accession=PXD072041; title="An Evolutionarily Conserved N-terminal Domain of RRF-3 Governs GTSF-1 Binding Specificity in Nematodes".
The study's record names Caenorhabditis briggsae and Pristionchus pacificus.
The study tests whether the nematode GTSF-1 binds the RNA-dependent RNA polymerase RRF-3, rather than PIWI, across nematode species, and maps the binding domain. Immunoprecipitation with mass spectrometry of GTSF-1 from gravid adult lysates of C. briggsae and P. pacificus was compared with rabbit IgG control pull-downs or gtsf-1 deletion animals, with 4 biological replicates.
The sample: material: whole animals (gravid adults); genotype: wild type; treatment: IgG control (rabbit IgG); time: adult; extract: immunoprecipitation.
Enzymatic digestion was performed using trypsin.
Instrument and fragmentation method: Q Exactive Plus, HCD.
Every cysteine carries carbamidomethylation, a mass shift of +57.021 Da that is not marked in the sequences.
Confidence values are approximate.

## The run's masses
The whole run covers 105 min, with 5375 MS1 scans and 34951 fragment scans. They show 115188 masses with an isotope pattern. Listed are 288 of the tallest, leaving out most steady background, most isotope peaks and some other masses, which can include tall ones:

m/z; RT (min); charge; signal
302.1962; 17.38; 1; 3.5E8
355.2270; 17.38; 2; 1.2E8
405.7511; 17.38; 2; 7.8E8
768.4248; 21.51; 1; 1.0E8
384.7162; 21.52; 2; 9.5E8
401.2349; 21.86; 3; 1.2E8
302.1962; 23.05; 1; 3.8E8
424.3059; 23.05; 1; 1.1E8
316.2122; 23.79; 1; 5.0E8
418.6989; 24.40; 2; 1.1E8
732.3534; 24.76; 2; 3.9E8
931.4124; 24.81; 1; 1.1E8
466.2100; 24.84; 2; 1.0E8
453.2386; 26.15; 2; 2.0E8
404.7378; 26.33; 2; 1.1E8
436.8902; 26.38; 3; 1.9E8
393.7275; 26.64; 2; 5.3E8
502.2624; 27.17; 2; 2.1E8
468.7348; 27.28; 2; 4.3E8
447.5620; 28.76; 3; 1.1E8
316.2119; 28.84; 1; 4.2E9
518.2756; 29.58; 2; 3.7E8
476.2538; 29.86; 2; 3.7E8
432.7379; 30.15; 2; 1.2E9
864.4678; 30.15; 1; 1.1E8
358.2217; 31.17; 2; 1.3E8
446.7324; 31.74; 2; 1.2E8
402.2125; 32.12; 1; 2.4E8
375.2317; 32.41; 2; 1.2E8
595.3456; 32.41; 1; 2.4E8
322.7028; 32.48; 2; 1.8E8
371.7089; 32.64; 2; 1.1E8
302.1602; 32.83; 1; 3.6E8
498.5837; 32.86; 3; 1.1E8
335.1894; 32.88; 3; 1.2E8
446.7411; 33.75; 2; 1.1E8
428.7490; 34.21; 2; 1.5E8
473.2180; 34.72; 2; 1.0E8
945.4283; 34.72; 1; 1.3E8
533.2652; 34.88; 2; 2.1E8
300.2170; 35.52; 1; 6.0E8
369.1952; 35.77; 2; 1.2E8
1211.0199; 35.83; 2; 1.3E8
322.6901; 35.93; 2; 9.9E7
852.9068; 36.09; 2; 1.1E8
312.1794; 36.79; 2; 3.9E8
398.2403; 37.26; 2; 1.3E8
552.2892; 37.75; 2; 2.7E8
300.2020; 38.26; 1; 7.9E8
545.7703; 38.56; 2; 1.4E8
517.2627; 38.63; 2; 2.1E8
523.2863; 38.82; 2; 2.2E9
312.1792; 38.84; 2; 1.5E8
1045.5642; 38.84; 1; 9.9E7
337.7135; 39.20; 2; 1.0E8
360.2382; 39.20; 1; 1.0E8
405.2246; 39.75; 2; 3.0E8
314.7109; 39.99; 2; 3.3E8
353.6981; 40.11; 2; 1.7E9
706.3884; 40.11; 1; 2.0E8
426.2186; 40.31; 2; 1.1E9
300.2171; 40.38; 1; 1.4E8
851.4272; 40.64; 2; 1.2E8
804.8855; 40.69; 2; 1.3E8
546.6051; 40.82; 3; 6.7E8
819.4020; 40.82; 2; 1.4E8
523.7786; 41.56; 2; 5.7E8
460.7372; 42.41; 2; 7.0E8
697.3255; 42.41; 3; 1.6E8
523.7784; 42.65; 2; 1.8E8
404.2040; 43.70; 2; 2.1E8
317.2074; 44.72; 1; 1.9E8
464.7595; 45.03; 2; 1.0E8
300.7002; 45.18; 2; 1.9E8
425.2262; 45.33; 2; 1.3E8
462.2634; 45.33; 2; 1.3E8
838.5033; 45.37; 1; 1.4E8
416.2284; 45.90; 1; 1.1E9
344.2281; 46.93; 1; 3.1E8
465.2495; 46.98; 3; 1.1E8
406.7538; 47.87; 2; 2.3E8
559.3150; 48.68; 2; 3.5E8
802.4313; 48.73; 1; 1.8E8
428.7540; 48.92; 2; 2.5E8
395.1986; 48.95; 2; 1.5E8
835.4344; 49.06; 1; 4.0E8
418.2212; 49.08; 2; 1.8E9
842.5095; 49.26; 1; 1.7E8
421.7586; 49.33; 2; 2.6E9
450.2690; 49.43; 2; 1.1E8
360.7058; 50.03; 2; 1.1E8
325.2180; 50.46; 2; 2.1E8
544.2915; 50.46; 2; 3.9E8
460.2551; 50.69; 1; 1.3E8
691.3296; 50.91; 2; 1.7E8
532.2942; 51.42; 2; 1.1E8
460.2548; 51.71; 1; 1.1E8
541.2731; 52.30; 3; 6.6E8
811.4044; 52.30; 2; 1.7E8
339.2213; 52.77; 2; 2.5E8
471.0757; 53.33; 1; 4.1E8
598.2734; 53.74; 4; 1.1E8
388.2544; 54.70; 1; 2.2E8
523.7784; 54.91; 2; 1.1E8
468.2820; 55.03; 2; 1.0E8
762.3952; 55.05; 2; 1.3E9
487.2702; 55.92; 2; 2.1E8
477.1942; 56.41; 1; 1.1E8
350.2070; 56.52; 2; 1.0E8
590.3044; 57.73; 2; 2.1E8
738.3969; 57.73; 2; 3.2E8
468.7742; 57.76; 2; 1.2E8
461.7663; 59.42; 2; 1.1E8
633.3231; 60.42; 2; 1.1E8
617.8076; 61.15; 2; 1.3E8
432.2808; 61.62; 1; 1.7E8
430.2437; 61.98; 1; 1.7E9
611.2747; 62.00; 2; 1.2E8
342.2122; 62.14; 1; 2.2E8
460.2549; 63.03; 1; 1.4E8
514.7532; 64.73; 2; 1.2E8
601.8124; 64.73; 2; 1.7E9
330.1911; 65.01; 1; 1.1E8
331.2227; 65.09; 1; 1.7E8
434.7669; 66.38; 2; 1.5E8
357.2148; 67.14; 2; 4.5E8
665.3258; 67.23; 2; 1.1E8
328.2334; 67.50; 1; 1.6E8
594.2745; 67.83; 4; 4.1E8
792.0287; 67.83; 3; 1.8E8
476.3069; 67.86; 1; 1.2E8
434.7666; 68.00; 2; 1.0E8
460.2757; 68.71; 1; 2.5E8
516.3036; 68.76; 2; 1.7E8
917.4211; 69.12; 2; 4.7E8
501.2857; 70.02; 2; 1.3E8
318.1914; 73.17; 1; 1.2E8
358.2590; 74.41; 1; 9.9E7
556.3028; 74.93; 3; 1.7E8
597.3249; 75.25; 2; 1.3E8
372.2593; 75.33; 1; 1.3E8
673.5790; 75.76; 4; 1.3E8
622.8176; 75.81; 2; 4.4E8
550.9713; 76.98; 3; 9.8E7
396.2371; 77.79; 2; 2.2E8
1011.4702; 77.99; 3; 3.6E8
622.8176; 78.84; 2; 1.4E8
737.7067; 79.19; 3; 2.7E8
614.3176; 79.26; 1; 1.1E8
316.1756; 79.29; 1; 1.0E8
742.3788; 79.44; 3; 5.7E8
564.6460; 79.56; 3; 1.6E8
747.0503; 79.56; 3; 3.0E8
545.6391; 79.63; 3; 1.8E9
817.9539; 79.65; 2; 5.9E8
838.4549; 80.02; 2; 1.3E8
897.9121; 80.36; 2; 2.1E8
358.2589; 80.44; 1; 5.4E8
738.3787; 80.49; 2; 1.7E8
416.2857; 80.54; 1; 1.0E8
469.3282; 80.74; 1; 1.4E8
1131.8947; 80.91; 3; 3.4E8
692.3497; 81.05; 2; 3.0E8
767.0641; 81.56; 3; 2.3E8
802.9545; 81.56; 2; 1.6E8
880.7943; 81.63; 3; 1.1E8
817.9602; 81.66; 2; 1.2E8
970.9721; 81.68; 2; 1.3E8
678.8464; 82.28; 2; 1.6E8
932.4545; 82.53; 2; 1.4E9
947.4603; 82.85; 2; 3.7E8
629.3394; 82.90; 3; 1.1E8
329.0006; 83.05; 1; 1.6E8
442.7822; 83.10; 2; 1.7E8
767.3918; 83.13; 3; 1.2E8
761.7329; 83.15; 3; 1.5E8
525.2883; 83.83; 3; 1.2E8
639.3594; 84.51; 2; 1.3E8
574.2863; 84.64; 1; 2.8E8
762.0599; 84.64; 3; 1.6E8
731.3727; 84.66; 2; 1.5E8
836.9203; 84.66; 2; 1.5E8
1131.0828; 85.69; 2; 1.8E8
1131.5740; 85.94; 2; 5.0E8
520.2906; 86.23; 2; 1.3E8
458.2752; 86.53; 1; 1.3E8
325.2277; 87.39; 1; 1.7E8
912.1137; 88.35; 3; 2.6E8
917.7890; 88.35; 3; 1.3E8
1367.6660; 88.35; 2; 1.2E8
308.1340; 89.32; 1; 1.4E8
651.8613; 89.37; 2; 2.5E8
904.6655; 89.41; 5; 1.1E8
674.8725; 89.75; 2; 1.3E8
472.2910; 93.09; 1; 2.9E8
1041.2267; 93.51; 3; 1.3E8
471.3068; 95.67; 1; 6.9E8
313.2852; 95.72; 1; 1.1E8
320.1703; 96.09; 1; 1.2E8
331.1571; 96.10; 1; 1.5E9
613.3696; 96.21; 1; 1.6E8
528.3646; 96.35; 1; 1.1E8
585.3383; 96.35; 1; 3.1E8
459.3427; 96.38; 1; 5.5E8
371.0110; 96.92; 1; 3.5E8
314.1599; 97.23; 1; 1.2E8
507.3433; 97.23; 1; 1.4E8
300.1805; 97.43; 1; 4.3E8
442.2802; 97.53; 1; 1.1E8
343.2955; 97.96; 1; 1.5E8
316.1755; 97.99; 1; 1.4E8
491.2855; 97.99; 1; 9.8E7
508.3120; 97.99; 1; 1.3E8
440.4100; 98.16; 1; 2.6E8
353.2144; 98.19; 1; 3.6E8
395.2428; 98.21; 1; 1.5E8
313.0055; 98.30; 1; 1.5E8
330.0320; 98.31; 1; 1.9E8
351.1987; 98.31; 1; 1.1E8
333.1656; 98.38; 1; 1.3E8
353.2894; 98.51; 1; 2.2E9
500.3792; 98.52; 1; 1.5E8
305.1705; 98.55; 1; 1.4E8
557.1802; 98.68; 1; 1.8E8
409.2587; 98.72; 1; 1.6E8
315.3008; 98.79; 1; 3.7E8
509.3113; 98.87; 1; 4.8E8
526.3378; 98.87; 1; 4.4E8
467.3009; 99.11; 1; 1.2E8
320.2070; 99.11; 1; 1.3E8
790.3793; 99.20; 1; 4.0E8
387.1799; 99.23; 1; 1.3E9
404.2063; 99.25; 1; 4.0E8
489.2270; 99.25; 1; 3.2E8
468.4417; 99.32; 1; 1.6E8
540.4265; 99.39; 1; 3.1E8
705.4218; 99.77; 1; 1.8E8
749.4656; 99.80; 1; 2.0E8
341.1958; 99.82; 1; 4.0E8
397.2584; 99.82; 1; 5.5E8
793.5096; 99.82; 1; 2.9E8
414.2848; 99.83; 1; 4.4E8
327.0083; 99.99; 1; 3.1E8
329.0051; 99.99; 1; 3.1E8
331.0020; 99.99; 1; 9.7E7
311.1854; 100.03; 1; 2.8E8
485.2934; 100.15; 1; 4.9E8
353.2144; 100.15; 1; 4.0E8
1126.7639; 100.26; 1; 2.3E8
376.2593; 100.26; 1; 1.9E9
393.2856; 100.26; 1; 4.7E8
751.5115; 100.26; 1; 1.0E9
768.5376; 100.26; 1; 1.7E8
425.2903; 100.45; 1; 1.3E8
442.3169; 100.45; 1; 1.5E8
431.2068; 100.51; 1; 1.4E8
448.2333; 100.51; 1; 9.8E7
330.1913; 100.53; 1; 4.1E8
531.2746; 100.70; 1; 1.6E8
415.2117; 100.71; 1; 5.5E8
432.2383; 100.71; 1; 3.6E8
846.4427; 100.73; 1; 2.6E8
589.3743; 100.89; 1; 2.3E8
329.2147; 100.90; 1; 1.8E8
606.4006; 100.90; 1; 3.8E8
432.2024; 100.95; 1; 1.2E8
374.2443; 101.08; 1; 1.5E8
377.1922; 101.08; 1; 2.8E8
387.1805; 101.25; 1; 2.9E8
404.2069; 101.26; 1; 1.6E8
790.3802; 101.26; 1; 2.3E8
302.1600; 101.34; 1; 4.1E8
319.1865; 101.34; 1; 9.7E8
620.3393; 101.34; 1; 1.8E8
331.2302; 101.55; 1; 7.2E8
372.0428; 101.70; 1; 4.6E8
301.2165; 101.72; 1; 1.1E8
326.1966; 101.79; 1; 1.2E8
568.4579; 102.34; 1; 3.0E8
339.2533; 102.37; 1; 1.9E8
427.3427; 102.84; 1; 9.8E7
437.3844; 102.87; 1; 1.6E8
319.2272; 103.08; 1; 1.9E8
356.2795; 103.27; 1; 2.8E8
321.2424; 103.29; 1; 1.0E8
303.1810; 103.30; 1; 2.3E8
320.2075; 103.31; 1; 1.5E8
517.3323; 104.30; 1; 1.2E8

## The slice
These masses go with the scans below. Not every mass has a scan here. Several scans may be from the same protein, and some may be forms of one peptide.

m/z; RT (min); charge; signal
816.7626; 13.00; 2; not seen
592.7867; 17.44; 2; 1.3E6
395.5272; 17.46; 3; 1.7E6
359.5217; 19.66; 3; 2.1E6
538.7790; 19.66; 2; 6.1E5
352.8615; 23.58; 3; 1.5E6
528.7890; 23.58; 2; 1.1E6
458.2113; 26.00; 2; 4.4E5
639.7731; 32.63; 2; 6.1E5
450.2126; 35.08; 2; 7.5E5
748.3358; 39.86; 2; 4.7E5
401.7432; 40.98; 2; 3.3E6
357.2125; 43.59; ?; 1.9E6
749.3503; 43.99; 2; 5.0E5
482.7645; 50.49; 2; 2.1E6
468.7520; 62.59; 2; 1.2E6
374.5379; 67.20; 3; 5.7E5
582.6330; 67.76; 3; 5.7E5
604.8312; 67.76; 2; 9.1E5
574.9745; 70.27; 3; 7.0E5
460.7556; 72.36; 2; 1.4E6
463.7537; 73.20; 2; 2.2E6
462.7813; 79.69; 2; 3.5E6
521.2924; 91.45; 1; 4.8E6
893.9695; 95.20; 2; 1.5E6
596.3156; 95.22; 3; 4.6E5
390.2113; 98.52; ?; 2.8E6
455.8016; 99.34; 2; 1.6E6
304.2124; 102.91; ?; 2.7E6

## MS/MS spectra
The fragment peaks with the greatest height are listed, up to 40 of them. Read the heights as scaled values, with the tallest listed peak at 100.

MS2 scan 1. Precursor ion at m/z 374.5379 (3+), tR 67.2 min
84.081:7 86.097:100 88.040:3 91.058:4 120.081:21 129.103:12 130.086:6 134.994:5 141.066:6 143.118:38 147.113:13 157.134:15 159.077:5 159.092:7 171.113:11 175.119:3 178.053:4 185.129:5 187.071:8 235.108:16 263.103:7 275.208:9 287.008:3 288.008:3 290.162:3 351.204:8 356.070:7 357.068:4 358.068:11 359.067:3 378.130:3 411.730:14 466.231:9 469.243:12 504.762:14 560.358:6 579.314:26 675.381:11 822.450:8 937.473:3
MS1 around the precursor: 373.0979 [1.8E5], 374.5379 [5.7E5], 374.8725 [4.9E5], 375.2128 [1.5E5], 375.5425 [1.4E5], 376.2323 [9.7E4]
Putative peptide: LADFDWVKK
Probability: 99%
Runners-up: nothing close
Source protein: Atad-3 (WBGene00112230, A0A2A6B7N8, Pristionchus pacificus)
Interpreted peaks:
84.081 7 imm(K-NH3)
86.097 100 imm(L/I)
88.040 3 imm(D)
91.058 4 unassigned
120.081 21 imm(F)
129.103 12 y1-H2O
130.086 6 y1-NH3
134.994 5 unassigned
141.066 6 unassigned
143.118 38 unassigned
147.113 13 y1
157.134 15 a2
159.077 5 int AD-CO
159.092 7 imm(W)
171.113 11 unassigned
175.119 3 unassigned
178.053 4 unassigned
185.129 5 b2
187.071 8 int AD
235.108 16 int DF-CO
263.103 7 int DF
275.208 9 y2
287.008 3 unassigned
288.008 3 unassigned
290.162 3 unassigned
351.204 8 unassigned
356.070 7 unassigned
357.068 4 unassigned
358.068 11 unassigned
359.067 3 unassigned
378.130 3 int DFD
411.730 14 y6++
466.231 9 unassigned
469.243 12 y7++
504.762 14 y8++
560.358 6 y4
579.314 26 unassigned
675.381 11 y5
822.450 8 y6
937.473 3 y7

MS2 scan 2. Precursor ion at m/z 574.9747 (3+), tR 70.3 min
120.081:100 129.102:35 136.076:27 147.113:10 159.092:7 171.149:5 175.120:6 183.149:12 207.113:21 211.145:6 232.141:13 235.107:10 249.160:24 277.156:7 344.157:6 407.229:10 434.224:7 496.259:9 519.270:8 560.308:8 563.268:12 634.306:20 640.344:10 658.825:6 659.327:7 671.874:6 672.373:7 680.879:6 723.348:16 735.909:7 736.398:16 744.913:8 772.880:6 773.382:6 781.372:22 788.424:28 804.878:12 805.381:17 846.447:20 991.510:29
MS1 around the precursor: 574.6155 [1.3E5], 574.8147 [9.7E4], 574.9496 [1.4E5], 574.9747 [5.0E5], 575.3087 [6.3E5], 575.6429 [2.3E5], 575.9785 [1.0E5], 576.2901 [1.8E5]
Putative peptide: FSQQLKPIFAEASEK
Probability: 99%
Runners-up: nothing close
Source protein: Thioredoxin (WBGene00272180, A0A2A6BSZ9, Pristionchus pacificus)
Interpreted peaks:
120.081 100 imm(F)
129.102 35 y1-H2O
136.076 27 unassigned
147.113 10 y1
159.092 7 unassigned
171.149 5 unassigned
175.120 6 unassigned
183.149 12 int PI-CO
207.113 21 a2
211.145 6 int PI
232.141 13 unassigned
235.107 10 b2
249.160 24 unassigned
277.156 7 unassigned
344.157 6 int SQQ
407.229 10 unassigned
434.224 7 y4
496.259 9 y9++
519.270 8 unassigned
560.308 8 y10++
563.268 12 y5
634.306 20 y6
640.344 10 unassigned
658.825 6 unassigned
659.327 7 unassigned
671.874 6 unassigned
672.373 7 y12-NH3++
680.879 6 unassigned
723.348 16 unassigned
735.909 7 y13-H2O++
736.398 16 y13-NH3++
744.913 8 y13++
772.880 6 unassigned
773.382 6 unassigned
781.372 22 y7
788.424 28 y14++
804.878 12 unassigned
805.381 17 unassigned
846.447 20 unassigned
991.510 29 y9

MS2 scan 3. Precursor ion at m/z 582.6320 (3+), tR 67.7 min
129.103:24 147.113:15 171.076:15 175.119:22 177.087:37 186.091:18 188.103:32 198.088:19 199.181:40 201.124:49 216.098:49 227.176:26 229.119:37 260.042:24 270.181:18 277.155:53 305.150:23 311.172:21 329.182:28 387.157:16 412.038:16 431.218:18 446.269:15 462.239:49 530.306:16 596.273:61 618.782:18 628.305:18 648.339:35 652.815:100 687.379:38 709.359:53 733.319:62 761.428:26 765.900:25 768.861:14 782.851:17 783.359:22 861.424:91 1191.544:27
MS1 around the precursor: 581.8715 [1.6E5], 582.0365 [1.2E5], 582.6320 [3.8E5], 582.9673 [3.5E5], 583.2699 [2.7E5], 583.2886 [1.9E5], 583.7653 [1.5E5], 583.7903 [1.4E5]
Putative peptide: NTLILSDEYNHASLR
Probability: 90%
Runners-up: nothing close
Source protein: serine C-palmitoyltransferase (WBGene00116181, A0A2A6C5L1, Pristionchus pacificus)
Interpreted peaks:
129.103 24 unassigned
147.113 15 unassigned
171.076 15 unassigned
175.119 22 y1
177.087 37 unassigned
186.091 18 unassigned
188.103 32 a2
198.088 19 b2-H2O
199.181 40 unassigned
201.124 49 unassigned
216.098 49 b2
227.176 26 unassigned
229.119 37 unassigned
260.042 24 unassigned
270.181 18 unassigned
277.155 53 unassigned
305.150 23 unassigned
311.172 21 b3-H2O
329.182 28 b3
387.157 16 unassigned
412.038 16 unassigned
431.218 18 unassigned
446.269 15 y4
462.239 49 unassigned
530.306 16 unassigned
596.273 61 y10++
618.782 18 unassigned
628.305 18 unassigned
648.339 35 unassigned
652.815 100 y11++
687.379 38 unassigned
709.359 53 y12++
733.319 62 unassigned
761.428 26 unassigned
765.900 25 y13++
768.861 14 unassigned
782.851 17 unassigned
783.359 22 unassigned
861.424 91 unassigned
1191.544 27 y10

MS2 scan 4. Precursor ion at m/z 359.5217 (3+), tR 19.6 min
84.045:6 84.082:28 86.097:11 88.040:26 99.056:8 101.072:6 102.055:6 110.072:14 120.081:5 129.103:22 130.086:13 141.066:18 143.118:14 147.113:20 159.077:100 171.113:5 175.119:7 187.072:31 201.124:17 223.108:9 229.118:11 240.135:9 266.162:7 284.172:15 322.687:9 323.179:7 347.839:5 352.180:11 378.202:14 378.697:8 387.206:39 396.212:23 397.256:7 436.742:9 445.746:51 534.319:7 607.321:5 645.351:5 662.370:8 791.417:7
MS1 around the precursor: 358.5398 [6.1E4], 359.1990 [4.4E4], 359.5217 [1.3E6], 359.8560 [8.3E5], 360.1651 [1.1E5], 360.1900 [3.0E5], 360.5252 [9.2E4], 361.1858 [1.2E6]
Putative peptide: DAVEQHIHK
Probability: 99%
Runners-up: nothing close
Source protein: Atad-3 (WBGene00112230, A0A2A6B7N8, Pristionchus pacificus)
Interpreted peaks:
84.045 6 imm(E-H2O)
84.082 28 imm(K-NH3)
86.097 11 imm(L/I)
88.040 26 a1
99.056 8 unassigned
101.072 6 imm(Q)
102.055 6 imm(E)
110.072 14 imm(H)
120.081 5 unassigned
129.103 22 y1-H2O
130.086 13 y1-NH3
141.066 18 unassigned
143.118 14 int AV-CO
147.113 20 y1
159.077 100 a2
171.113 5 int AV
175.119 7 unassigned
187.072 31 b2
201.124 17 int VE-CO
223.108 9 unassigned
229.118 11 int VE
240.135 9 unassigned
266.162 7 y2-H2O
284.172 15 y2
322.687 9 unassigned
323.179 7 y5-NH3++
347.839 5 unassigned
352.180 11 unassigned
378.202 14 unassigned
378.697 8 unassigned
387.206 39 y6-H2O++
396.212 23 y6++
397.256 7 y3
436.742 9 y7-H2O++
445.746 51 y7++
534.319 7 y4
607.321 5 unassigned
645.351 5 y5-NH3
662.370 8 y5
791.417 7 y6

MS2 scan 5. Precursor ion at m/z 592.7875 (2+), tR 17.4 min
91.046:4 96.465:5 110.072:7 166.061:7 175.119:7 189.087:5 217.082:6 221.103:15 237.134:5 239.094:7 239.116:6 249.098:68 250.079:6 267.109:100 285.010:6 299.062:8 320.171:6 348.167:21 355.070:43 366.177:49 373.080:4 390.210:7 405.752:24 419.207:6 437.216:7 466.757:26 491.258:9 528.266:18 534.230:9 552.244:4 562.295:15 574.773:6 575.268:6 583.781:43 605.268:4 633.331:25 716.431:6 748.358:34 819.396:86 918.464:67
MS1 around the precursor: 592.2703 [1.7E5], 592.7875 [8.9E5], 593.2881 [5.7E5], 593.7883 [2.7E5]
Putative peptide: EHVADAATSGAR
Probability: 99%
Runners-up: nothing close
Source protein: Atad-3 (WBGene00112230, A0A2A6B7N8, Pristionchus pacificus)
Interpreted peaks:
91.046 4 unassigned
96.465 5 unassigned
110.072 7 imm(H)
166.061 7 unassigned
175.119 7 y1
189.087 5 int TS
217.082 6 unassigned
221.103 15 unassigned
237.134 5 int HV
239.094 7 unassigned
239.116 6 a2
249.098 68 b2-H2O
250.079 6 unassigned
267.109 100 b2
285.010 6 unassigned
299.062 8 unassigned
320.171 6 unassigned
348.167 21 b3-H2O
355.070 43 unassigned
366.177 49 b3
373.080 4 unassigned
390.210 7 y4
405.752 24 unassigned
419.207 6 b4-H2O
437.216 7 b4
466.757 26 unassigned
491.258 9 y5
528.266 18 y11++
534.230 9 b5-H2O
552.244 4 b5
562.295 15 y6
574.773 6 unassigned
575.268 6 unassigned
583.781 43 p-H2O++
605.268 4 b6-H2O
633.331 25 y7
716.431 6 unassigned
748.358 34 y8
819.396 86 y9
918.464 67 y10

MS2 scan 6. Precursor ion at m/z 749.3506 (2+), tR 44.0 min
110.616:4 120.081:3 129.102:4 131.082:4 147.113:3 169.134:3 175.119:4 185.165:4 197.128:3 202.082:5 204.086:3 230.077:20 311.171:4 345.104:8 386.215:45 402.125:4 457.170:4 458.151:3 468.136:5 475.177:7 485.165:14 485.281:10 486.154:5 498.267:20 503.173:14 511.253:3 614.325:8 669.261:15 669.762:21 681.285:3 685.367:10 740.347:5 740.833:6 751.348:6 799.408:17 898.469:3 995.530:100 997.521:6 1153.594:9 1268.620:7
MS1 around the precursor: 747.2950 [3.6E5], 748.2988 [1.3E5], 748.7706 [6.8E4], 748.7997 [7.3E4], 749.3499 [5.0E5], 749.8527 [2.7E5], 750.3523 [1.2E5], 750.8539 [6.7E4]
Putative peptide: NDDGTPVNAEVPNR
Probability: 99%
Runners-up: nothing close
Source protein: Uncharacterized protein (WBGene00202579, A0A2A6C4U7, Pristionchus pacificus)
Interpreted peaks:
110.616 4 unassigned
120.081 3 unassigned
129.102 4 unassigned
131.082 4 unassigned
147.113 3 unassigned
169.134 3 int PV-CO
175.119 4 y1
185.165 4 unassigned
197.128 3 int PV
202.082 5 a2
204.086 3 unassigned
230.077 20 b2
311.171 4 int PVN
345.104 8 b3
386.215 45 y3
402.125 4 b4
457.170 4 unassigned
458.151 3 unassigned
468.136 5 unassigned
475.177 7 a5
485.165 14 b5-H2O
485.281 10 y4
486.154 5 unassigned
498.267 20 y9++
503.173 14 b5
511.253 3 int PVNAE
614.325 8 y5
669.261 15 unassigned
669.762 21 unassigned
681.285 3 b7-H2O
685.367 10 y6
740.347 5 p-H2O++
740.833 6 p-NH3++
751.348 6 unassigned
799.408 17 y7
898.469 3 y8
995.530 100 y9
997.521 6 unassigned
1153.594 9 y11
1268.620 7 y12

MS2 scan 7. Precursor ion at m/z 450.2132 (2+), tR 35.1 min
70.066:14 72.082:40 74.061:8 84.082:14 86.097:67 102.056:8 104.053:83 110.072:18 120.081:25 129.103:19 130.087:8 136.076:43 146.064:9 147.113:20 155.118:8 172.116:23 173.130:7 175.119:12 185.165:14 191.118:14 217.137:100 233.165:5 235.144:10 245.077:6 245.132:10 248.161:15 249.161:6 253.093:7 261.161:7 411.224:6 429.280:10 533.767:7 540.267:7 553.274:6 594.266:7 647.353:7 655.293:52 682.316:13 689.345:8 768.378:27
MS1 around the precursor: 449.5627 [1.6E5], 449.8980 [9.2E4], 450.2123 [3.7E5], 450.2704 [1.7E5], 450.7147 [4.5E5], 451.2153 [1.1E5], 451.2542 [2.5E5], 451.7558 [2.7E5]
Putative peptide: MIDEYTK
Probability: 99%
Runners-up: nothing close
Source protein: Atad-3 (WBGene00112230, A0A2A6B7N8, Pristionchus pacificus)
Interpreted peaks:
70.066 14 unassigned
72.082 40 unassigned
74.061 8 imm(T)
84.082 14 imm(K-NH3)
86.097 67 imm(L/I)
102.056 8 imm(E)
104.053 83 imm(M)
110.072 18 unassigned
120.081 25 unassigned
129.103 19 y1-H2O
130.087 8 y1-NH3
136.076 43 imm(Y)
146.064 9 unassigned
147.113 20 y1
155.118 8 unassigned
172.116 23 unassigned
173.130 7 unassigned
175.119 12 unassigned
185.165 14 unassigned
191.118 14 unassigned
217.137 100 a2
233.165 5 unassigned
235.144 10 unassigned
245.077 6 int DE
245.132 10 b2
248.161 15 y2
249.161 6 unassigned
253.093 7 unassigned
261.161 7 unassigned
411.224 6 y3
429.280 10 unassigned
533.767 7 unassigned
540.267 7 y4
553.274 6 unassigned
594.266 7 unassigned
647.353 7 unassigned
655.293 52 y5
682.316 13 unassigned
689.345 8 unassigned
768.378 27 y6

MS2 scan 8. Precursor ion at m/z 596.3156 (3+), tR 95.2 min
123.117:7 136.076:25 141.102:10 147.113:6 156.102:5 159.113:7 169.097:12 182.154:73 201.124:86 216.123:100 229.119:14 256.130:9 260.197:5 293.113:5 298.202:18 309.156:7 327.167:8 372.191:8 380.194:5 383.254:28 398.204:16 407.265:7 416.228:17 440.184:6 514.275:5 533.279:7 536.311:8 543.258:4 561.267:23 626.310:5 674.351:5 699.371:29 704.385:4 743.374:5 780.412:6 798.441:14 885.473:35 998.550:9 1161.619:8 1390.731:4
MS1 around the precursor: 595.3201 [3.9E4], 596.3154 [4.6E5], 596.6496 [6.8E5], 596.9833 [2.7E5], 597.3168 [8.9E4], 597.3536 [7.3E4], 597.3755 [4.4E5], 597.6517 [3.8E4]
Putative peptide: DIPASAAYLSVYEFLK
Probability: 99%
Runners-up: nothing close
Source protein: Dif-1 (WBGene00280978, A0A2A6BXT1, Pristionchus pacificus)
Interpreted peaks:
123.117 7 unassigned
136.076 25 imm(Y)
141.102 10 unassigned
147.113 6 y1
156.102 5 unassigned
159.113 7 unassigned
169.097 12 unassigned
182.154 73 unassigned
201.124 86 a2
216.123 100 unassigned
229.119 14 b2
256.130 9 int PAS
260.197 5 y2
293.113 5 unassigned
298.202 18 unassigned
309.156 7 unassigned
327.167 8 int PASA
372.191 8 unassigned
380.194 5 unassigned
383.254 28 unassigned
398.204 16 int PASAA
407.265 7 y3
416.228 17 unassigned
440.184 6 int YEF
514.275 5 unassigned
533.279 7 unassigned
536.311 8 y4
543.258 4 unassigned
561.267 23 int PASAAY
626.310 5 b7
674.351 5 unassigned
699.371 29 y5
704.385 4 unassigned
743.374 5 unassigned
780.412 6 unassigned
798.441 14 y6
885.473 35 y7
998.550 9 y8
1161.619 8 y9
1390.731 4 y12

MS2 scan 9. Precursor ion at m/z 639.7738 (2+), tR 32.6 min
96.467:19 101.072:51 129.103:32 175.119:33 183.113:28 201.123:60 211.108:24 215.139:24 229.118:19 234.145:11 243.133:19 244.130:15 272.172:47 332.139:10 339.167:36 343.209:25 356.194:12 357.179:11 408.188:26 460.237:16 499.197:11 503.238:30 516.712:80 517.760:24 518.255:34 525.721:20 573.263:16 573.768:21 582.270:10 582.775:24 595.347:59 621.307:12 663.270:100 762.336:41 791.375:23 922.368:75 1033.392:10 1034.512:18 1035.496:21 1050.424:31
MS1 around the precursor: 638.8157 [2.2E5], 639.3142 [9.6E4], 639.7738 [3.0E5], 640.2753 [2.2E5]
Putative peptide: EVQCVCCAPR
Probability: 99%
Runners-up: nothing close
Source protein: Perm-2 (WBGene00101156, A0A2A6BY35, Pristionchus pacificus)
Interpreted peaks:
96.467 19 unassigned
101.072 51 imm(Q)
129.103 32 unassigned
175.119 33 y1
183.113 28 unassigned
201.123 60 a2
211.108 24 b2-H2O
215.139 24 unassigned
229.118 19 b2
234.145 11 unassigned
243.133 19 unassigned
244.130 15 unassigned
272.172 47 y2
332.139 10 y5++
339.167 36 b3-H2O
343.209 25 y3
356.194 12 unassigned
357.179 11 b3
408.188 26 unassigned
460.237 16 unassigned
499.197 11 b4-H2O
503.238 30 y4
516.712 80 unassigned
517.760 24 unassigned
518.255 34 unassigned
525.721 20 y8++
573.263 16 unassigned
573.768 21 unassigned
582.270 10 unassigned
582.775 24 unassigned
595.347 59 unassigned
621.307 12 unassigned
663.270 100 y5
762.336 41 y6
791.375 23 unassigned
922.368 75 y7
1033.392 10 y8-NH3
1034.512 18 unassigned
1035.496 21 unassigned
1050.424 31 y8

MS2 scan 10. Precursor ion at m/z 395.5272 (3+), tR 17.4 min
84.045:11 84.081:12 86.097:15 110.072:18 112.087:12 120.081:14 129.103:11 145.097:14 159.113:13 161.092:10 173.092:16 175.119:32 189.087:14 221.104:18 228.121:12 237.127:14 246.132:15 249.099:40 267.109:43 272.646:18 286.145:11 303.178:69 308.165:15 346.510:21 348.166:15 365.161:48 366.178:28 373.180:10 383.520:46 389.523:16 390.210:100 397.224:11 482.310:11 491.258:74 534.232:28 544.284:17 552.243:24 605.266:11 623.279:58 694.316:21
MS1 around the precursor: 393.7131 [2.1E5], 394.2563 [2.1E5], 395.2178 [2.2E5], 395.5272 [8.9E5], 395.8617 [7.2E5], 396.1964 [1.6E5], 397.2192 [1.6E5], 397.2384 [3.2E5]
Same neutral mass as scan 5, in a different charge state and at about the same time. Recurring here: scan 5's b2, b3, b5, y1, y4 and y5.
Putative peptide: EHVADAATSGAR
Probability: 99%
Runners-up: nothing close
Source protein: Atad-3 (WBGene00112230, A0A2A6B7N8, Pristionchus pacificus)
Interpreted peaks:
84.045 11 imm(E-H2O)
84.081 12 unassigned
86.097 15 unassigned
110.072 18 imm(H)
112.087 12 imm(R-NH3)
120.081 14 unassigned
129.103 11 unassigned
145.097 14 int AT-CO
159.113 13 unassigned
161.092 10 int TS-CO
173.092 16 int AT
175.119 32 y1
189.087 14 int TS
221.104 18 unassigned
228.121 12 unassigned
237.127 14 y5-H2O++
246.132 15 y5++
249.099 40 b2-H2O
267.109 43 b2
272.646 18 y6-H2O++
286.145 11 unassigned
303.178 69 y3
308.165 15 y7-H2O++
346.510 21 unassigned
348.166 15 b3-H2O
365.161 48 unassigned
366.178 28 b3
373.180 10 y4-NH3
383.520 46 unassigned
389.523 16 p-H2O+++
390.210 100 y4
397.224 11 unassigned
482.310 11 unassigned
491.258 74 y5
534.232 28 b5-H2O
544.284 17 y6-H2O
552.243 24 b5
605.266 11 b6-H2O
623.279 58 b6
694.316 21 b7

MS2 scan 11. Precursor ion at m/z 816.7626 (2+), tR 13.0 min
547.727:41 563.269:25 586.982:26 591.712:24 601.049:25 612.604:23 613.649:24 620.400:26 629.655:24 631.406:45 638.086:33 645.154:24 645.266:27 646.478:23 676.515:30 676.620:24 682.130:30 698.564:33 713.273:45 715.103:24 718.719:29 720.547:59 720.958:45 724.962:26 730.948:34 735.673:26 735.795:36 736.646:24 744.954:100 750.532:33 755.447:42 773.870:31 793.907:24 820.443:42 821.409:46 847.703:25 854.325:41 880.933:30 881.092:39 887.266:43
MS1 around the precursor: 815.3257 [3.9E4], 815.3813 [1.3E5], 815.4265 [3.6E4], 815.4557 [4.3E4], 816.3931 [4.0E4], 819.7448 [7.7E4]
Putative peptide: no confident match

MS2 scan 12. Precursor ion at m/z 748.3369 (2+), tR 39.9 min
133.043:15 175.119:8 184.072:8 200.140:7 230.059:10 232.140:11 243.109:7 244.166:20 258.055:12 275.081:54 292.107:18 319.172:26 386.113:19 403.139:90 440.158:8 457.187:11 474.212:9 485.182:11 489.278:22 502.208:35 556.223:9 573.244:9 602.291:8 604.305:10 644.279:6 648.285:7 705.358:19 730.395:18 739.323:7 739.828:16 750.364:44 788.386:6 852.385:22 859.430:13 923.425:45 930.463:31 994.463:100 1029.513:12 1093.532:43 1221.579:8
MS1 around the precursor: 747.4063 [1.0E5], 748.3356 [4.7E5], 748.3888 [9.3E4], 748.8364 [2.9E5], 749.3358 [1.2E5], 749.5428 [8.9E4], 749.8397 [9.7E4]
Putative peptide: CNQVAAM[Oxidation]TDGLSGR
Probability: 99%
Runners-up: nothing close
Source protein: Atad-3 (WBGene00112230, A0A2A6B7N8, Pristionchus pacificus)
Interpreted peaks:
133.043 15 a1
175.119 8 y1
184.072 8 unassigned
200.140 7 unassigned
230.059 10 unassigned
232.140 11 y2
243.109 7 int NQ
244.166 20 unassigned
258.055 12 b2-NH3
275.081 54 b2
292.107 18 unassigned
319.172 26 y3
386.113 19 b3-NH3
403.139 90 b3
440.158 8 unassigned
457.187 11 unassigned
474.212 9 a4
485.182 11 b4-NH3
489.278 22 y5
502.208 35 b4
556.223 9 b5-NH3
573.244 9 b5
602.291 8 y12-H2O++
604.305 10 y6
644.279 6 b6
648.285 7 unassigned
705.358 19 y7
730.395 18 unassigned
739.323 7 p-H2O++
739.828 16 p-NH3++
750.364 44 unassigned
788.386 6 y8-CH4SO
852.385 22 y8
859.430 13 y9-CH4SO
923.425 45 y9
930.463 31 y10-CH4SO
994.463 100 y10
1029.513 12 unassigned
1093.532 43 y11
1221.579 8 y12

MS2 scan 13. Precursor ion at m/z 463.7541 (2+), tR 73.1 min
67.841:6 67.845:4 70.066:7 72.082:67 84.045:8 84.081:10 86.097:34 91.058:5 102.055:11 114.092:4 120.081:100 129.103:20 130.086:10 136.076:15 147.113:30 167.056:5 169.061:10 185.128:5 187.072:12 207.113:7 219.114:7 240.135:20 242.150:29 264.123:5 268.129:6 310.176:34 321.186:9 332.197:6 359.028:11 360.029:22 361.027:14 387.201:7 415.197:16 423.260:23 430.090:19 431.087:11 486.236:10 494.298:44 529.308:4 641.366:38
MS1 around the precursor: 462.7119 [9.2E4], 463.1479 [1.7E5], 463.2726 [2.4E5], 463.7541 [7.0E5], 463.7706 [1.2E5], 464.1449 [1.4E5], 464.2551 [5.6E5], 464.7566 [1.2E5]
Putative peptide: EGVFALYK
Probability: 99%
Runners-up: nothing close
Source protein: Dif-1 (WBGene00280978, A0A2A6BXT1, Pristionchus pacificus)
Interpreted peaks:
67.841 6 unassigned
67.845 4 unassigned
70.066 7 unassigned
72.082 67 imm(V)
84.045 8 imm(E-H2O)
84.081 10 imm(K-NH3)
86.097 34 imm(L/I)
91.058 5 unassigned
102.055 11 a1
114.092 4 unassigned
120.081 100 imm(F)
129.103 20 y1-H2O
130.086 10 y1-NH3
136.076 15 imm(Y)
147.113 30 y1
167.056 5 unassigned
169.061 10 b2-H2O
185.128 5 int AL
187.072 12 b2
207.113 7 unassigned
219.114 7 int FA
240.135 20 unassigned
242.150 29 unassigned
264.123 5 unassigned
268.129 6 b3-H2O
310.176 34 y2
321.186 9 y5++
332.197 6 int FAL
359.028 11 unassigned
360.029 22 unassigned
361.027 14 unassigned
387.201 7 unassigned
415.197 16 b4-H2O
423.260 23 y3
430.090 19 unassigned
431.087 11 unassigned
486.236 10 b5-H2O
494.298 44 y4
529.308 4 unassigned
641.366 38 y5

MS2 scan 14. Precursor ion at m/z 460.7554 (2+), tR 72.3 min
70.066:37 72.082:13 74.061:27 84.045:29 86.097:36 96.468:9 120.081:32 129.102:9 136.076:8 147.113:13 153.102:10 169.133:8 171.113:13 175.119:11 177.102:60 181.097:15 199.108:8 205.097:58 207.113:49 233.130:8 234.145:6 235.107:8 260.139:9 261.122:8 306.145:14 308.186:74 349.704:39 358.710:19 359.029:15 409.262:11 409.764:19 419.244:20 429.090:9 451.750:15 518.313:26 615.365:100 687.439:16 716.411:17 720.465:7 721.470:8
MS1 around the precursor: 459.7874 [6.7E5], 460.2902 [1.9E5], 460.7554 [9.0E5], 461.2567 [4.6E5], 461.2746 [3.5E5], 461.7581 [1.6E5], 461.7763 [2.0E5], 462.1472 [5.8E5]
Putative peptide: GFTPVMLR
Probability: 98%
Runners-up: nothing close
Source protein: Dif-1 (WBGene00280978, A0A2A6BXT1, Pristionchus pacificus)
Interpreted peaks:
70.066 37 imm(P)
72.082 13 imm(V)
74.061 27 imm(T)
84.045 29 unassigned
86.097 36 imm(L/I)
96.468 9 unassigned
120.081 32 imm(F)
129.102 9 unassigned
136.076 8 unassigned
147.113 13 unassigned
153.102 10 unassigned
169.133 8 unassigned
171.113 13 int TP-CO
175.119 11 y1
177.102 60 a2
181.097 15 int TP-H2O
199.108 8 int TP
205.097 58 b2
207.113 49 unassigned
233.130 8 unassigned
234.145 6 unassigned
235.107 8 unassigned
260.139 9 unassigned
261.122 8 unassigned
306.145 14 b3
308.186 74 y5++
349.704 39 y6-H2O++
358.710 19 y6++
359.029 15 unassigned
409.262 11 unassigned
409.764 19 unassigned
419.244 20 y3
429.090 9 unassigned
451.750 15 p-H2O++
518.313 26 y4
615.365 100 y5
687.439 16 unassigned
716.411 17 y6
720.465 7 unassigned
721.470 8 unassigned

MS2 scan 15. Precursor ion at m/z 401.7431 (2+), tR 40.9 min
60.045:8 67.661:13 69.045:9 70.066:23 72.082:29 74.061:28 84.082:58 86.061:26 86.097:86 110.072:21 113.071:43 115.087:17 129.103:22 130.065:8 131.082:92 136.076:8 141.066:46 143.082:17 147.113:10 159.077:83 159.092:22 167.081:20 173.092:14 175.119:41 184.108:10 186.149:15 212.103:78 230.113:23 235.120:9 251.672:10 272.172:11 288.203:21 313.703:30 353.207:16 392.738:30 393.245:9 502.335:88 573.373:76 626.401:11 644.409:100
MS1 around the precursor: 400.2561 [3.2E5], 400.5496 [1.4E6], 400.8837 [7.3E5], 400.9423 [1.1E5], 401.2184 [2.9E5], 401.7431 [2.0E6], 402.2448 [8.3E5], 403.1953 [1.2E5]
Putative peptide: GTAATLLR
Probability: 95%
Runners-up: nothing close
Source protein: Dif-1 (WBGene00280978, A0A2A6BXT1, Pristionchus pacificus)
Interpreted peaks:
60.045 8 unassigned
67.661 13 unassigned
69.045 9 unassigned
70.066 23 unassigned
72.082 29 unassigned
74.061 28 imm(T)
84.082 58 unassigned
86.061 26 unassigned
86.097 86 imm(L/I)
110.072 21 unassigned
113.071 43 unassigned
115.087 17 int AA-CO
129.103 22 unassigned
130.065 8 unassigned
131.082 92 a2
136.076 8 unassigned
141.066 46 b2-H2O
143.082 17 int AA
147.113 10 unassigned
159.077 83 b2
159.092 22 unassigned
167.081 20 unassigned
173.092 14 int TA
175.119 41 y1
184.108 10 unassigned
186.149 15 unassigned
212.103 78 b3-H2O
230.113 23 b3
235.120 9 unassigned
251.672 10 y4++
272.172 11 unassigned
288.203 21 y2
313.703 30 y6-H2O++
353.207 16 unassigned
392.738 30 p-H2O++
393.245 9 unassigned
502.335 88 y4
573.373 76 y5
626.401 11 y6-H2O
644.409 100 y6

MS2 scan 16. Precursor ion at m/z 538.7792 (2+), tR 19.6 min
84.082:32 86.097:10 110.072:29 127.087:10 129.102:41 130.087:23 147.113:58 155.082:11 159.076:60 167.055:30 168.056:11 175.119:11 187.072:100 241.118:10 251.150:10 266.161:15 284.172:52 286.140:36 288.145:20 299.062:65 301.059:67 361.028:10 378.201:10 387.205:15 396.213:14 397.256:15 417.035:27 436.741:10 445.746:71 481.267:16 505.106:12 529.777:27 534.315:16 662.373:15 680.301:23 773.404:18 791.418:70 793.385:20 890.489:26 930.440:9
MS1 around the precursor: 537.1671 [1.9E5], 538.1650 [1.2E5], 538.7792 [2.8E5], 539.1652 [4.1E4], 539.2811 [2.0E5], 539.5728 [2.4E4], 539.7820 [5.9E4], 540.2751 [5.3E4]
Same neutral mass as scan 4, in a different charge state and at about the same time. Recurring here: that scan's y1, y2, y3, y4, y5, y6, y6++ and y7++.
Putative peptide: DAVEQHIHK
Probability: 99%
Runners-up: nothing close
Source protein: Atad-3 (WBGene00112230, A0A2A6B7N8, Pristionchus pacificus)
Interpreted peaks:
84.082 32 imm(K-NH3)
86.097 10 imm(L/I)
110.072 29 imm(H)
127.087 10 unassigned
129.102 41 y1-H2O
130.087 23 y1-NH3
147.113 58 y1
155.082 11 unassigned
159.076 60 a2
167.055 30 unassigned
168.056 11 unassigned
175.119 11 unassigned
187.072 100 b2
241.118 10 unassigned
251.150 10 int HI
266.161 15 y2-H2O
284.172 52 y2
286.140 36 b3
288.145 20 unassigned
299.062 65 unassigned
301.059 67 unassigned
361.028 10 unassigned
378.201 10 unassigned
387.205 15 y6-H2O++
396.213 14 y6++
397.256 15 y3
417.035 27 unassigned
436.741 10 y7-H2O++
445.746 71 y7++
481.267 16 y8++
505.106 12 unassigned
529.777 27 p-H2O++
534.315 16 y4
662.373 15 y5
680.301 23 b6
773.404 18 y6-H2O
791.418 70 y6
793.385 20 b7
890.489 26 y7
930.440 9 b8

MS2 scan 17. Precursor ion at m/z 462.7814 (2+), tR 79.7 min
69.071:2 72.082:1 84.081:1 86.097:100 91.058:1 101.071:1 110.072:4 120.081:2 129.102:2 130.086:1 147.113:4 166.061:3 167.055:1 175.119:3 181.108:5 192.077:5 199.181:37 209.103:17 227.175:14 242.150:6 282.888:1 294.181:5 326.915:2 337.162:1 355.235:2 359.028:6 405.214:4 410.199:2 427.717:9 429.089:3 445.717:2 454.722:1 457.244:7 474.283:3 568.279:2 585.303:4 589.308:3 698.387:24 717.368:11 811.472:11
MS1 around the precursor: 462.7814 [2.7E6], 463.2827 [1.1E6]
Putative peptide: ILLQYFK
Probability: 99%
Runners-up: nothing close
Source protein: Atad-3 (WBGene00112230, A0A2A6B7N8, Pristionchus pacificus)
Interpreted peaks:
69.071 2 unassigned
72.082 1 unassigned
84.081 1 imm(K-NH3)
86.097 100 imm(L/I)
91.058 1 unassigned
101.071 1 imm(Q)
110.072 4 unassigned
120.081 2 imm(F)
129.102 2 y1-H2O
130.086 1 y1-NH3
147.113 4 y1
166.061 3 unassigned
167.055 1 unassigned
175.119 3 unassigned
181.108 5 unassigned
192.077 5 unassigned
199.181 37 a2
209.103 17 unassigned
227.175 14 b2
242.150 6 int LQ
282.888 1 unassigned
294.181 5 y2
326.915 2 unassigned
337.162 1 unassigned
355.235 2 int LLQ
359.028 6 unassigned
405.214 4 int LQY
410.199 2 unassigned
427.717 9 unassigned
429.089 3 unassigned
445.717 2 unassigned
454.722 1 unassigned
457.244 7 y3
474.283 3 unassigned
568.279 2 y4-NH3
585.303 4 y4
589.308 3 unassigned
698.387 24 y5
717.368 11 unassigned
811.472 11 y6

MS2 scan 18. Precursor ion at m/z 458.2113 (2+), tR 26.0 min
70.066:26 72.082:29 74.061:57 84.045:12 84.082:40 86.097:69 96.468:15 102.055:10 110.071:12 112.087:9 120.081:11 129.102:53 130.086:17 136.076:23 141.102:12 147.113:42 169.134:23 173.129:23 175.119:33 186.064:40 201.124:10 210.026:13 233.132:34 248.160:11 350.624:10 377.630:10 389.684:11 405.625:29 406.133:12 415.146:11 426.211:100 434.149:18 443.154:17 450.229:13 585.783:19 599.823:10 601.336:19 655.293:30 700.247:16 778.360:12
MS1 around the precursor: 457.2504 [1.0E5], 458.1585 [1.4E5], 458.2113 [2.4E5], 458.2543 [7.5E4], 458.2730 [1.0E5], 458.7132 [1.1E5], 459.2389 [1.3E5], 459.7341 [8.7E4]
Relative to scan 7, the neutral mass is about 16.00 Da heavier. Shared peaks include scan 7's y1, y2 and y5.
Putative peptide: M[Oxidation]IDEYTK
Probability: 98%
Runners-up: nothing close
Source protein: Atad-3 (WBGene00112230, A0A2A6B7N8, Pristionchus pacificus)
Interpreted peaks:
70.066 26 unassigned
72.082 29 unassigned
74.061 57 imm(T)
84.045 12 imm(E-H2O)
84.082 40 imm(K-NH3)
86.097 69 imm(L/I)
96.468 15 unassigned
102.055 10 imm(E)
110.071 12 unassigned
112.087 9 unassigned
120.081 11 unassigned
129.102 53 y1-H2O
130.086 17 y1-NH3
136.076 23 imm(Y)
141.102 12 unassigned
147.113 42 y1
169.134 23 unassigned
173.129 23 unassigned
175.119 33 unassigned
186.064 40 unassigned
201.124 10 unassigned
210.026 13 unassigned
233.132 34 a2
248.160 11 y2
350.624 10 unassigned
377.630 10 unassigned
389.684 11 unassigned
405.625 29 unassigned
406.133 12 unassigned
415.146 11 unassigned
426.211 100 p-CH4SO++
434.149 18 unassigned
443.154 17 unassigned
450.229 13 unassigned
585.783 19 unassigned
599.823 10 unassigned
601.336 19 unassigned
655.293 30 y5
700.247 16 unassigned
778.360 12 unassigned

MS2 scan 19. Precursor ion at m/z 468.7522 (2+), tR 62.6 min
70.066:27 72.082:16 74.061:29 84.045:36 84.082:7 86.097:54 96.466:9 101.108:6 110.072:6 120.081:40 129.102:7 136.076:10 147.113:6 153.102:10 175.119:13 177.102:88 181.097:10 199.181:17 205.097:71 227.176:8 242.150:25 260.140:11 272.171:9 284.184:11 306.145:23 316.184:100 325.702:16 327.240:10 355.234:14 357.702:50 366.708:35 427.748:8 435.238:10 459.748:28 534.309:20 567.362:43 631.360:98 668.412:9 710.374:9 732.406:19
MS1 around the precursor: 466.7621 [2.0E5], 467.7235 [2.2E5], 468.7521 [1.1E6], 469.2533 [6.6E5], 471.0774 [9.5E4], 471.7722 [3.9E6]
Against scan 14, the neutral mass is about 15.99 Da heavier. The peaks in common include scan 14's b2, b3 and y1. Moved by the same mass, divided by the ion's charge: scan 14's y3 to 435.238, y4 to 534.309, y5 to 631.360, y5++ to 316.184, y6 to 732.406.
Putative peptide: GFTPVM[Oxidation]LR
Probability: 99%
Runners-up: nothing close
Source protein: Dif-1 (WBGene00280978, A0A2A6BXT1, Pristionchus pacificus)
Interpreted peaks:
70.066 27 imm(P)
72.082 16 imm(V)
74.061 29 imm(T)
84.045 36 unassigned
84.082 7 unassigned
86.097 54 imm(L/I)
96.466 9 unassigned
101.108 6 unassigned
110.072 6 unassigned
120.081 40 imm(F)
129.102 7 unassigned
136.076 10 unassigned
147.113 6 unassigned
153.102 10 unassigned
175.119 13 y1
177.102 88 a2
181.097 10 unassigned
199.181 17 unassigned
205.097 71 b2
227.176 8 unassigned
242.150 25 unassigned
260.140 11 unassigned
272.171 9 unassigned
284.184 11 y5-CH4SO++
306.145 23 b3
316.184 100 y5++
325.702 16 unassigned
327.240 10 unassigned
355.234 14 unassigned
357.702 50 y6-H2O++
366.708 35 y6++
427.748 8 unassigned
435.238 10 y3
459.748 28 p-H2O++
534.309 20 y4
567.362 43 y5-CH4SO
631.360 98 y5
668.412 9 y6-CH4SO
710.374 9 unassigned
732.406 19 y6

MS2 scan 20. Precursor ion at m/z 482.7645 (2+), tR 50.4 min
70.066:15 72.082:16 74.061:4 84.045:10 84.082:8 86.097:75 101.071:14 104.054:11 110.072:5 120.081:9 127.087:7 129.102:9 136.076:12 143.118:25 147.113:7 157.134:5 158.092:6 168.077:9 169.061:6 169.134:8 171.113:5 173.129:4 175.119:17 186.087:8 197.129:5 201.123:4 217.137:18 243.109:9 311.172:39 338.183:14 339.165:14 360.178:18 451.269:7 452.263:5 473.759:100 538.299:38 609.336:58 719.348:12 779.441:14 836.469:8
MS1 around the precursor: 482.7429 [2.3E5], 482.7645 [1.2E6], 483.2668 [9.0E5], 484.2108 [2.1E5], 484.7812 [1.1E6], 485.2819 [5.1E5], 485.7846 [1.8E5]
Putative peptide: QGGIASIYR
Probability: 99%
Runners-up: nothing close
Source protein: Dif-1 (WBGene00280978, A0A2A6BXT1, Pristionchus pacificus)
Interpreted peaks:
70.066 15 unassigned
72.082 16 unassigned
74.061 4 unassigned
84.045 10 imm(Q-NH3)
84.082 8 unassigned
86.097 75 imm(L/I)
101.071 14 a1
104.054 11 unassigned
110.072 5 unassigned
120.081 9 unassigned
127.087 7 unassigned
129.102 9 unassigned
136.076 12 imm(Y)
143.118 25 int GI-CO
147.113 7 unassigned
157.134 5 unassigned
158.092 6 a2
168.077 9 b2-H2O
169.061 6 b2-NH3
169.134 8 unassigned
171.113 5 int GI
173.129 4 int SI-CO
175.119 17 y1
186.087 8 b2
197.129 5 unassigned
201.123 4 int SI
217.137 18 unassigned
243.109 9 b3
311.172 39 unassigned
338.183 14 y2
339.165 14 b4-NH3
360.178 18 unassigned
451.269 7 y3
452.263 5 unassigned
473.759 100 p-H2O++
538.299 38 y4
609.336 58 y5
719.348 12 unassigned
779.441 14 y7
836.469 8 y8

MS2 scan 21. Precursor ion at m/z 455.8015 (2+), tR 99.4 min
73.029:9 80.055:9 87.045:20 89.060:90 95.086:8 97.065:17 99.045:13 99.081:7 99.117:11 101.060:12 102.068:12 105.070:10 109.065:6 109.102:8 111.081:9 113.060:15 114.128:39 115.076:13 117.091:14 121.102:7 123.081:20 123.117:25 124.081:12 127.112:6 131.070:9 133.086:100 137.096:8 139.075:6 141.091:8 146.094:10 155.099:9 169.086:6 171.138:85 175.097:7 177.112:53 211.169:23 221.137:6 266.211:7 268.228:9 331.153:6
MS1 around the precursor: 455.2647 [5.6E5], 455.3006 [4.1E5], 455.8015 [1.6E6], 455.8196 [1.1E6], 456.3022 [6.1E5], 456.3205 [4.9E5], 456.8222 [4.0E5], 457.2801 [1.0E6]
Putative peptide: not identified

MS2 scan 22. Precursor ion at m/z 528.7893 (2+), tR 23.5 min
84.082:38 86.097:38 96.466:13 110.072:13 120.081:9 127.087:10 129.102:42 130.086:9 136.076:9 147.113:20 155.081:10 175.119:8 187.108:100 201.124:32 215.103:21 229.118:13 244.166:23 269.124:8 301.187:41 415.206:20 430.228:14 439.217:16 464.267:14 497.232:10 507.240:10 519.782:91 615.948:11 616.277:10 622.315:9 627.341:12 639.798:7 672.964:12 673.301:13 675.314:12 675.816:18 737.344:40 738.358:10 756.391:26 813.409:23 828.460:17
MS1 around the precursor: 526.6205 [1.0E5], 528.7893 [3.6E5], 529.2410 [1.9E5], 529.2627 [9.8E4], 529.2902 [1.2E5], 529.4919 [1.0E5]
Putative peptide: EVLREEGPK
Probability: 99%
Runners-up: nothing close
Source protein: Dif-1 (WBGene00280978, A0A2A6BXT1, Pristionchus pacificus)
Interpreted peaks:
84.082 38 imm(K-NH3)
86.097 38 imm(L/I)
96.466 13 unassigned
110.072 13 unassigned
120.081 9 unassigned
127.087 10 int GP-CO
129.102 42 y1-H2O
130.086 9 y1-NH3
136.076 9 unassigned
147.113 20 y1
155.081 10 int GP
175.119 8 unassigned
187.108 100 unassigned
201.124 32 a2
215.103 21 unassigned
229.118 13 b2
244.166 23 y2
269.124 8 unassigned
301.187 41 y3
415.206 20 unassigned
430.228 14 y4
439.217 16 unassigned
464.267 14 y8++
497.232 10 unassigned
507.240 10 unassigned
519.782 91 p-H2O++
615.948 11 unassigned
616.277 10 unassigned
622.315 9 unassigned
627.341 12 b5
639.798 7 unassigned
672.964 12 unassigned
673.301 13 unassigned
675.314 12 unassigned
675.816 18 unassigned
737.344 40 unassigned
738.358 10 unassigned
756.391 26 b6
813.409 23 b7
828.460 17 y7

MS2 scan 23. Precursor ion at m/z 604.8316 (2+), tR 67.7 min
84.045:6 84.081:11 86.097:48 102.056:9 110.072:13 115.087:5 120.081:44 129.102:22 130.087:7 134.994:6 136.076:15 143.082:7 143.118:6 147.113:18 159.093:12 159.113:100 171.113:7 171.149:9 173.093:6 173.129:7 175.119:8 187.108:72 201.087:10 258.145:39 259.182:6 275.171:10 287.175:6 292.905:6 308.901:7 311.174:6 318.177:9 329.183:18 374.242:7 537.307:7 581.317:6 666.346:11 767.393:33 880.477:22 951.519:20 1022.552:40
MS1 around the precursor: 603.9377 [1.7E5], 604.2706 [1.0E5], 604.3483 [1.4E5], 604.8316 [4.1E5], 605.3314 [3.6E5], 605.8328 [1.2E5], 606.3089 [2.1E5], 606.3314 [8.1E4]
Putative peptide: SVAALTEYVQK
Probability: 99%
Runners-up: nothing close
Source protein: Thioredoxin (WBGene00272180, A0A2A6BSZ9, Pristionchus pacificus)
Interpreted peaks:
84.045 6 imm(E-H2O)
84.081 11 imm(K-NH3)
86.097 48 imm(L/I)
102.056 9 imm(E)
110.072 13 unassigned
115.087 5 int AA-CO
120.081 44 unassigned
129.102 22 y1-H2O
130.087 7 y1-NH3
134.994 6 unassigned
136.076 15 imm(Y)
143.082 7 int AA
143.118 6 int VA-CO
147.113 18 y1
159.093 12 unassigned
159.113 100 a2
171.113 7 int VA
171.149 9 unassigned
173.093 6 unassigned
173.129 7 unassigned
175.119 8 unassigned
187.108 72 b2
201.087 10 unassigned
258.145 39 b3
259.182 6 unassigned
275.171 10 y2
287.175 6 unassigned
292.905 6 unassigned
308.901 7 unassigned
311.174 6 b4-H2O
318.177 9 unassigned
329.183 18 b4
374.242 7 y3
537.307 7 y4
581.317 6 unassigned
666.346 11 y5
767.393 33 y6
880.477 22 y7
951.519 20 y8
1022.552 40 y9

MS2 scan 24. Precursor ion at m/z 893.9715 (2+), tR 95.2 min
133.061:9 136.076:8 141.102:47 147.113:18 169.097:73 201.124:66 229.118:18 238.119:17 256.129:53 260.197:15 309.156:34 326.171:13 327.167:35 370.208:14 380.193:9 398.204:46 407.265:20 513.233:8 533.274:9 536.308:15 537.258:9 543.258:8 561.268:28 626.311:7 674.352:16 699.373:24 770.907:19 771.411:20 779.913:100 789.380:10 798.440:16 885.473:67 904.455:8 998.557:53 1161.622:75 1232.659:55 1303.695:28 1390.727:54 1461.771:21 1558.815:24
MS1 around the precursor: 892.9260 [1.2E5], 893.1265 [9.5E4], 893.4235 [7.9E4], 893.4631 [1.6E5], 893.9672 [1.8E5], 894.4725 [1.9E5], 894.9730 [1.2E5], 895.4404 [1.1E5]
The same neutral mass as scan 8, in a different charge state and at about the same time. Recurring here: that scan's y3, y4, y5, y6, y7, y8, y9 and y12.
Putative peptide: DIPASAAYLSVYEFLK
Probability: 99%
Runners-up: nothing close
Source protein: Dif-1 (WBGene00280978, A0A2A6BXT1, Pristionchus pacificus)
Interpreted peaks:
133.061 9 unassigned
136.076 8 imm(Y)
141.102 47 int PA-CO
147.113 18 y1
169.097 73 int PA
201.124 66 a2
229.118 18 b2
238.119 17 int PAS-H2O
256.129 53 int PAS
260.197 15 y2
309.156 34 unassigned
326.171 13 b3
327.167 35 int PASA
370.208 14 unassigned
380.193 9 unassigned
398.204 46 int PASAA
407.265 20 y3
513.233 8 unassigned
533.274 9 unassigned
536.308 15 y4
537.258 9 unassigned
543.258 8 unassigned
561.268 28 int PASAAY
626.311 7 b7
674.352 16 unassigned
699.373 24 y5
770.907 19 y14-H2O++
771.411 20 y14-H2O++ iso1
779.913 100 y14++
789.380 10 b8
798.440 16 y6
885.473 67 y7
904.455 8 unassigned
998.557 53 y8
1161.622 75 y9
1232.659 55 y10
1303.695 28 y11
1390.727 54 y12
1461.771 21 y13
1558.815 24 y14

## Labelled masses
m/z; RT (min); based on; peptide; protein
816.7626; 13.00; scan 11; unassigned; -
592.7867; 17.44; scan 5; EHVADAATSGAR; Atad-3 (A0A2A6B7N8)
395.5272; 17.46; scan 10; EHVADAATSGAR; Atad-3 (A0A2A6B7N8)
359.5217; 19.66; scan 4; DAVEQHIHK; Atad-3 (A0A2A6B7N8)
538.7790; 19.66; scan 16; DAVEQHIHK; Atad-3 (A0A2A6B7N8)
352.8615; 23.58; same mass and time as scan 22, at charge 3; EVLREEGPK; Dif-1 (A0A2A6BXT1)
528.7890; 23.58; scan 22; EVLREEGPK; Dif-1 (A0A2A6BXT1)
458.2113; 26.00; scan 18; M[Oxidation]IDEYTK; Atad-3 (A0A2A6B7N8)
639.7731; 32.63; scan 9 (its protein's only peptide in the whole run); EVQCVCCAPR; Perm-2 (A0A2A6BY35) (rests on one peptide)
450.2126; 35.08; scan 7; MIDEYTK; Atad-3 (A0A2A6B7N8)
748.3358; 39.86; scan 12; CNQVAAM[Oxidation]TDGLSGR; Atad-3 (A0A2A6B7N8)
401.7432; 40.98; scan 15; GTAATLLR; Dif-1 (A0A2A6BXT1)
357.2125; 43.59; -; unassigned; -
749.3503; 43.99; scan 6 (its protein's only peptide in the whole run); NDDGTPVNAEVPNR; Uncharacterized protein (A0A2A6C4U7) (rests on one peptide)
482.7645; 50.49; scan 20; QGGIASIYR; Dif-1 (A0A2A6BXT1)
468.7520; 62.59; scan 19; GFTPVM[Oxidation]LR; Dif-1 (A0A2A6BXT1)
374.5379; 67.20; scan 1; LADFDWVKK; Atad-3 (A0A2A6B7N8)
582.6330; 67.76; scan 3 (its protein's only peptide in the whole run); NTLILSDEYNHASLR; serine C-palmitoyltransferase (A0A2A6C5L1) (rests on one peptide)
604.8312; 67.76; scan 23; SVAALTEYVQK; Thioredoxin (A0A2A6BSZ9)
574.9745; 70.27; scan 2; FSQQLKPIFAEASEK; Thioredoxin (A0A2A6BSZ9)
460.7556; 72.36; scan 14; GFTPVMLR; Dif-1 (A0A2A6BXT1)
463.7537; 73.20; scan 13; EGVFALYK; Dif-1 (A0A2A6BXT1)
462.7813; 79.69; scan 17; ILLQYFK; Atad-3 (A0A2A6B7N8)
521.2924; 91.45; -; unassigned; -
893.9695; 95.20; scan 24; DIPASAAYLSVYEFLK; Dif-1 (A0A2A6BXT1)
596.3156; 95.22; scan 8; DIPASAAYLSVYEFLK; Dif-1 (A0A2A6BXT1)
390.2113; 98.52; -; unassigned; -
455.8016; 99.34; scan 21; unassigned; -
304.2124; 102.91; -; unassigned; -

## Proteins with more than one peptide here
- Scans 1, 4, 5, 7, 10, 12, 16, 17 and 18: 6 peptides of Atad-3 (WBGene00112230, A0A2A6B7N8, Pristionchus pacificus). These scans cover residues 516-534, 540-562 and 587-602 of its 633 residues.
- Scans 2 and 23: 2 peptides of Thioredoxin (WBGene00272180, A0A2A6BSZ9, Pristionchus pacificus). These scans cover residues 54-68 and 119-129 of its 393 residues.
- Scans 8, 13, 14, 15, 19, 20, 22 and 24: 6 peptides of Dif-1 (WBGene00280978, A0A2A6BXT1, Pristionchus pacificus). These scans cover residues 60-67, 159-191, 251-259 and 264-271 of its 294 residues.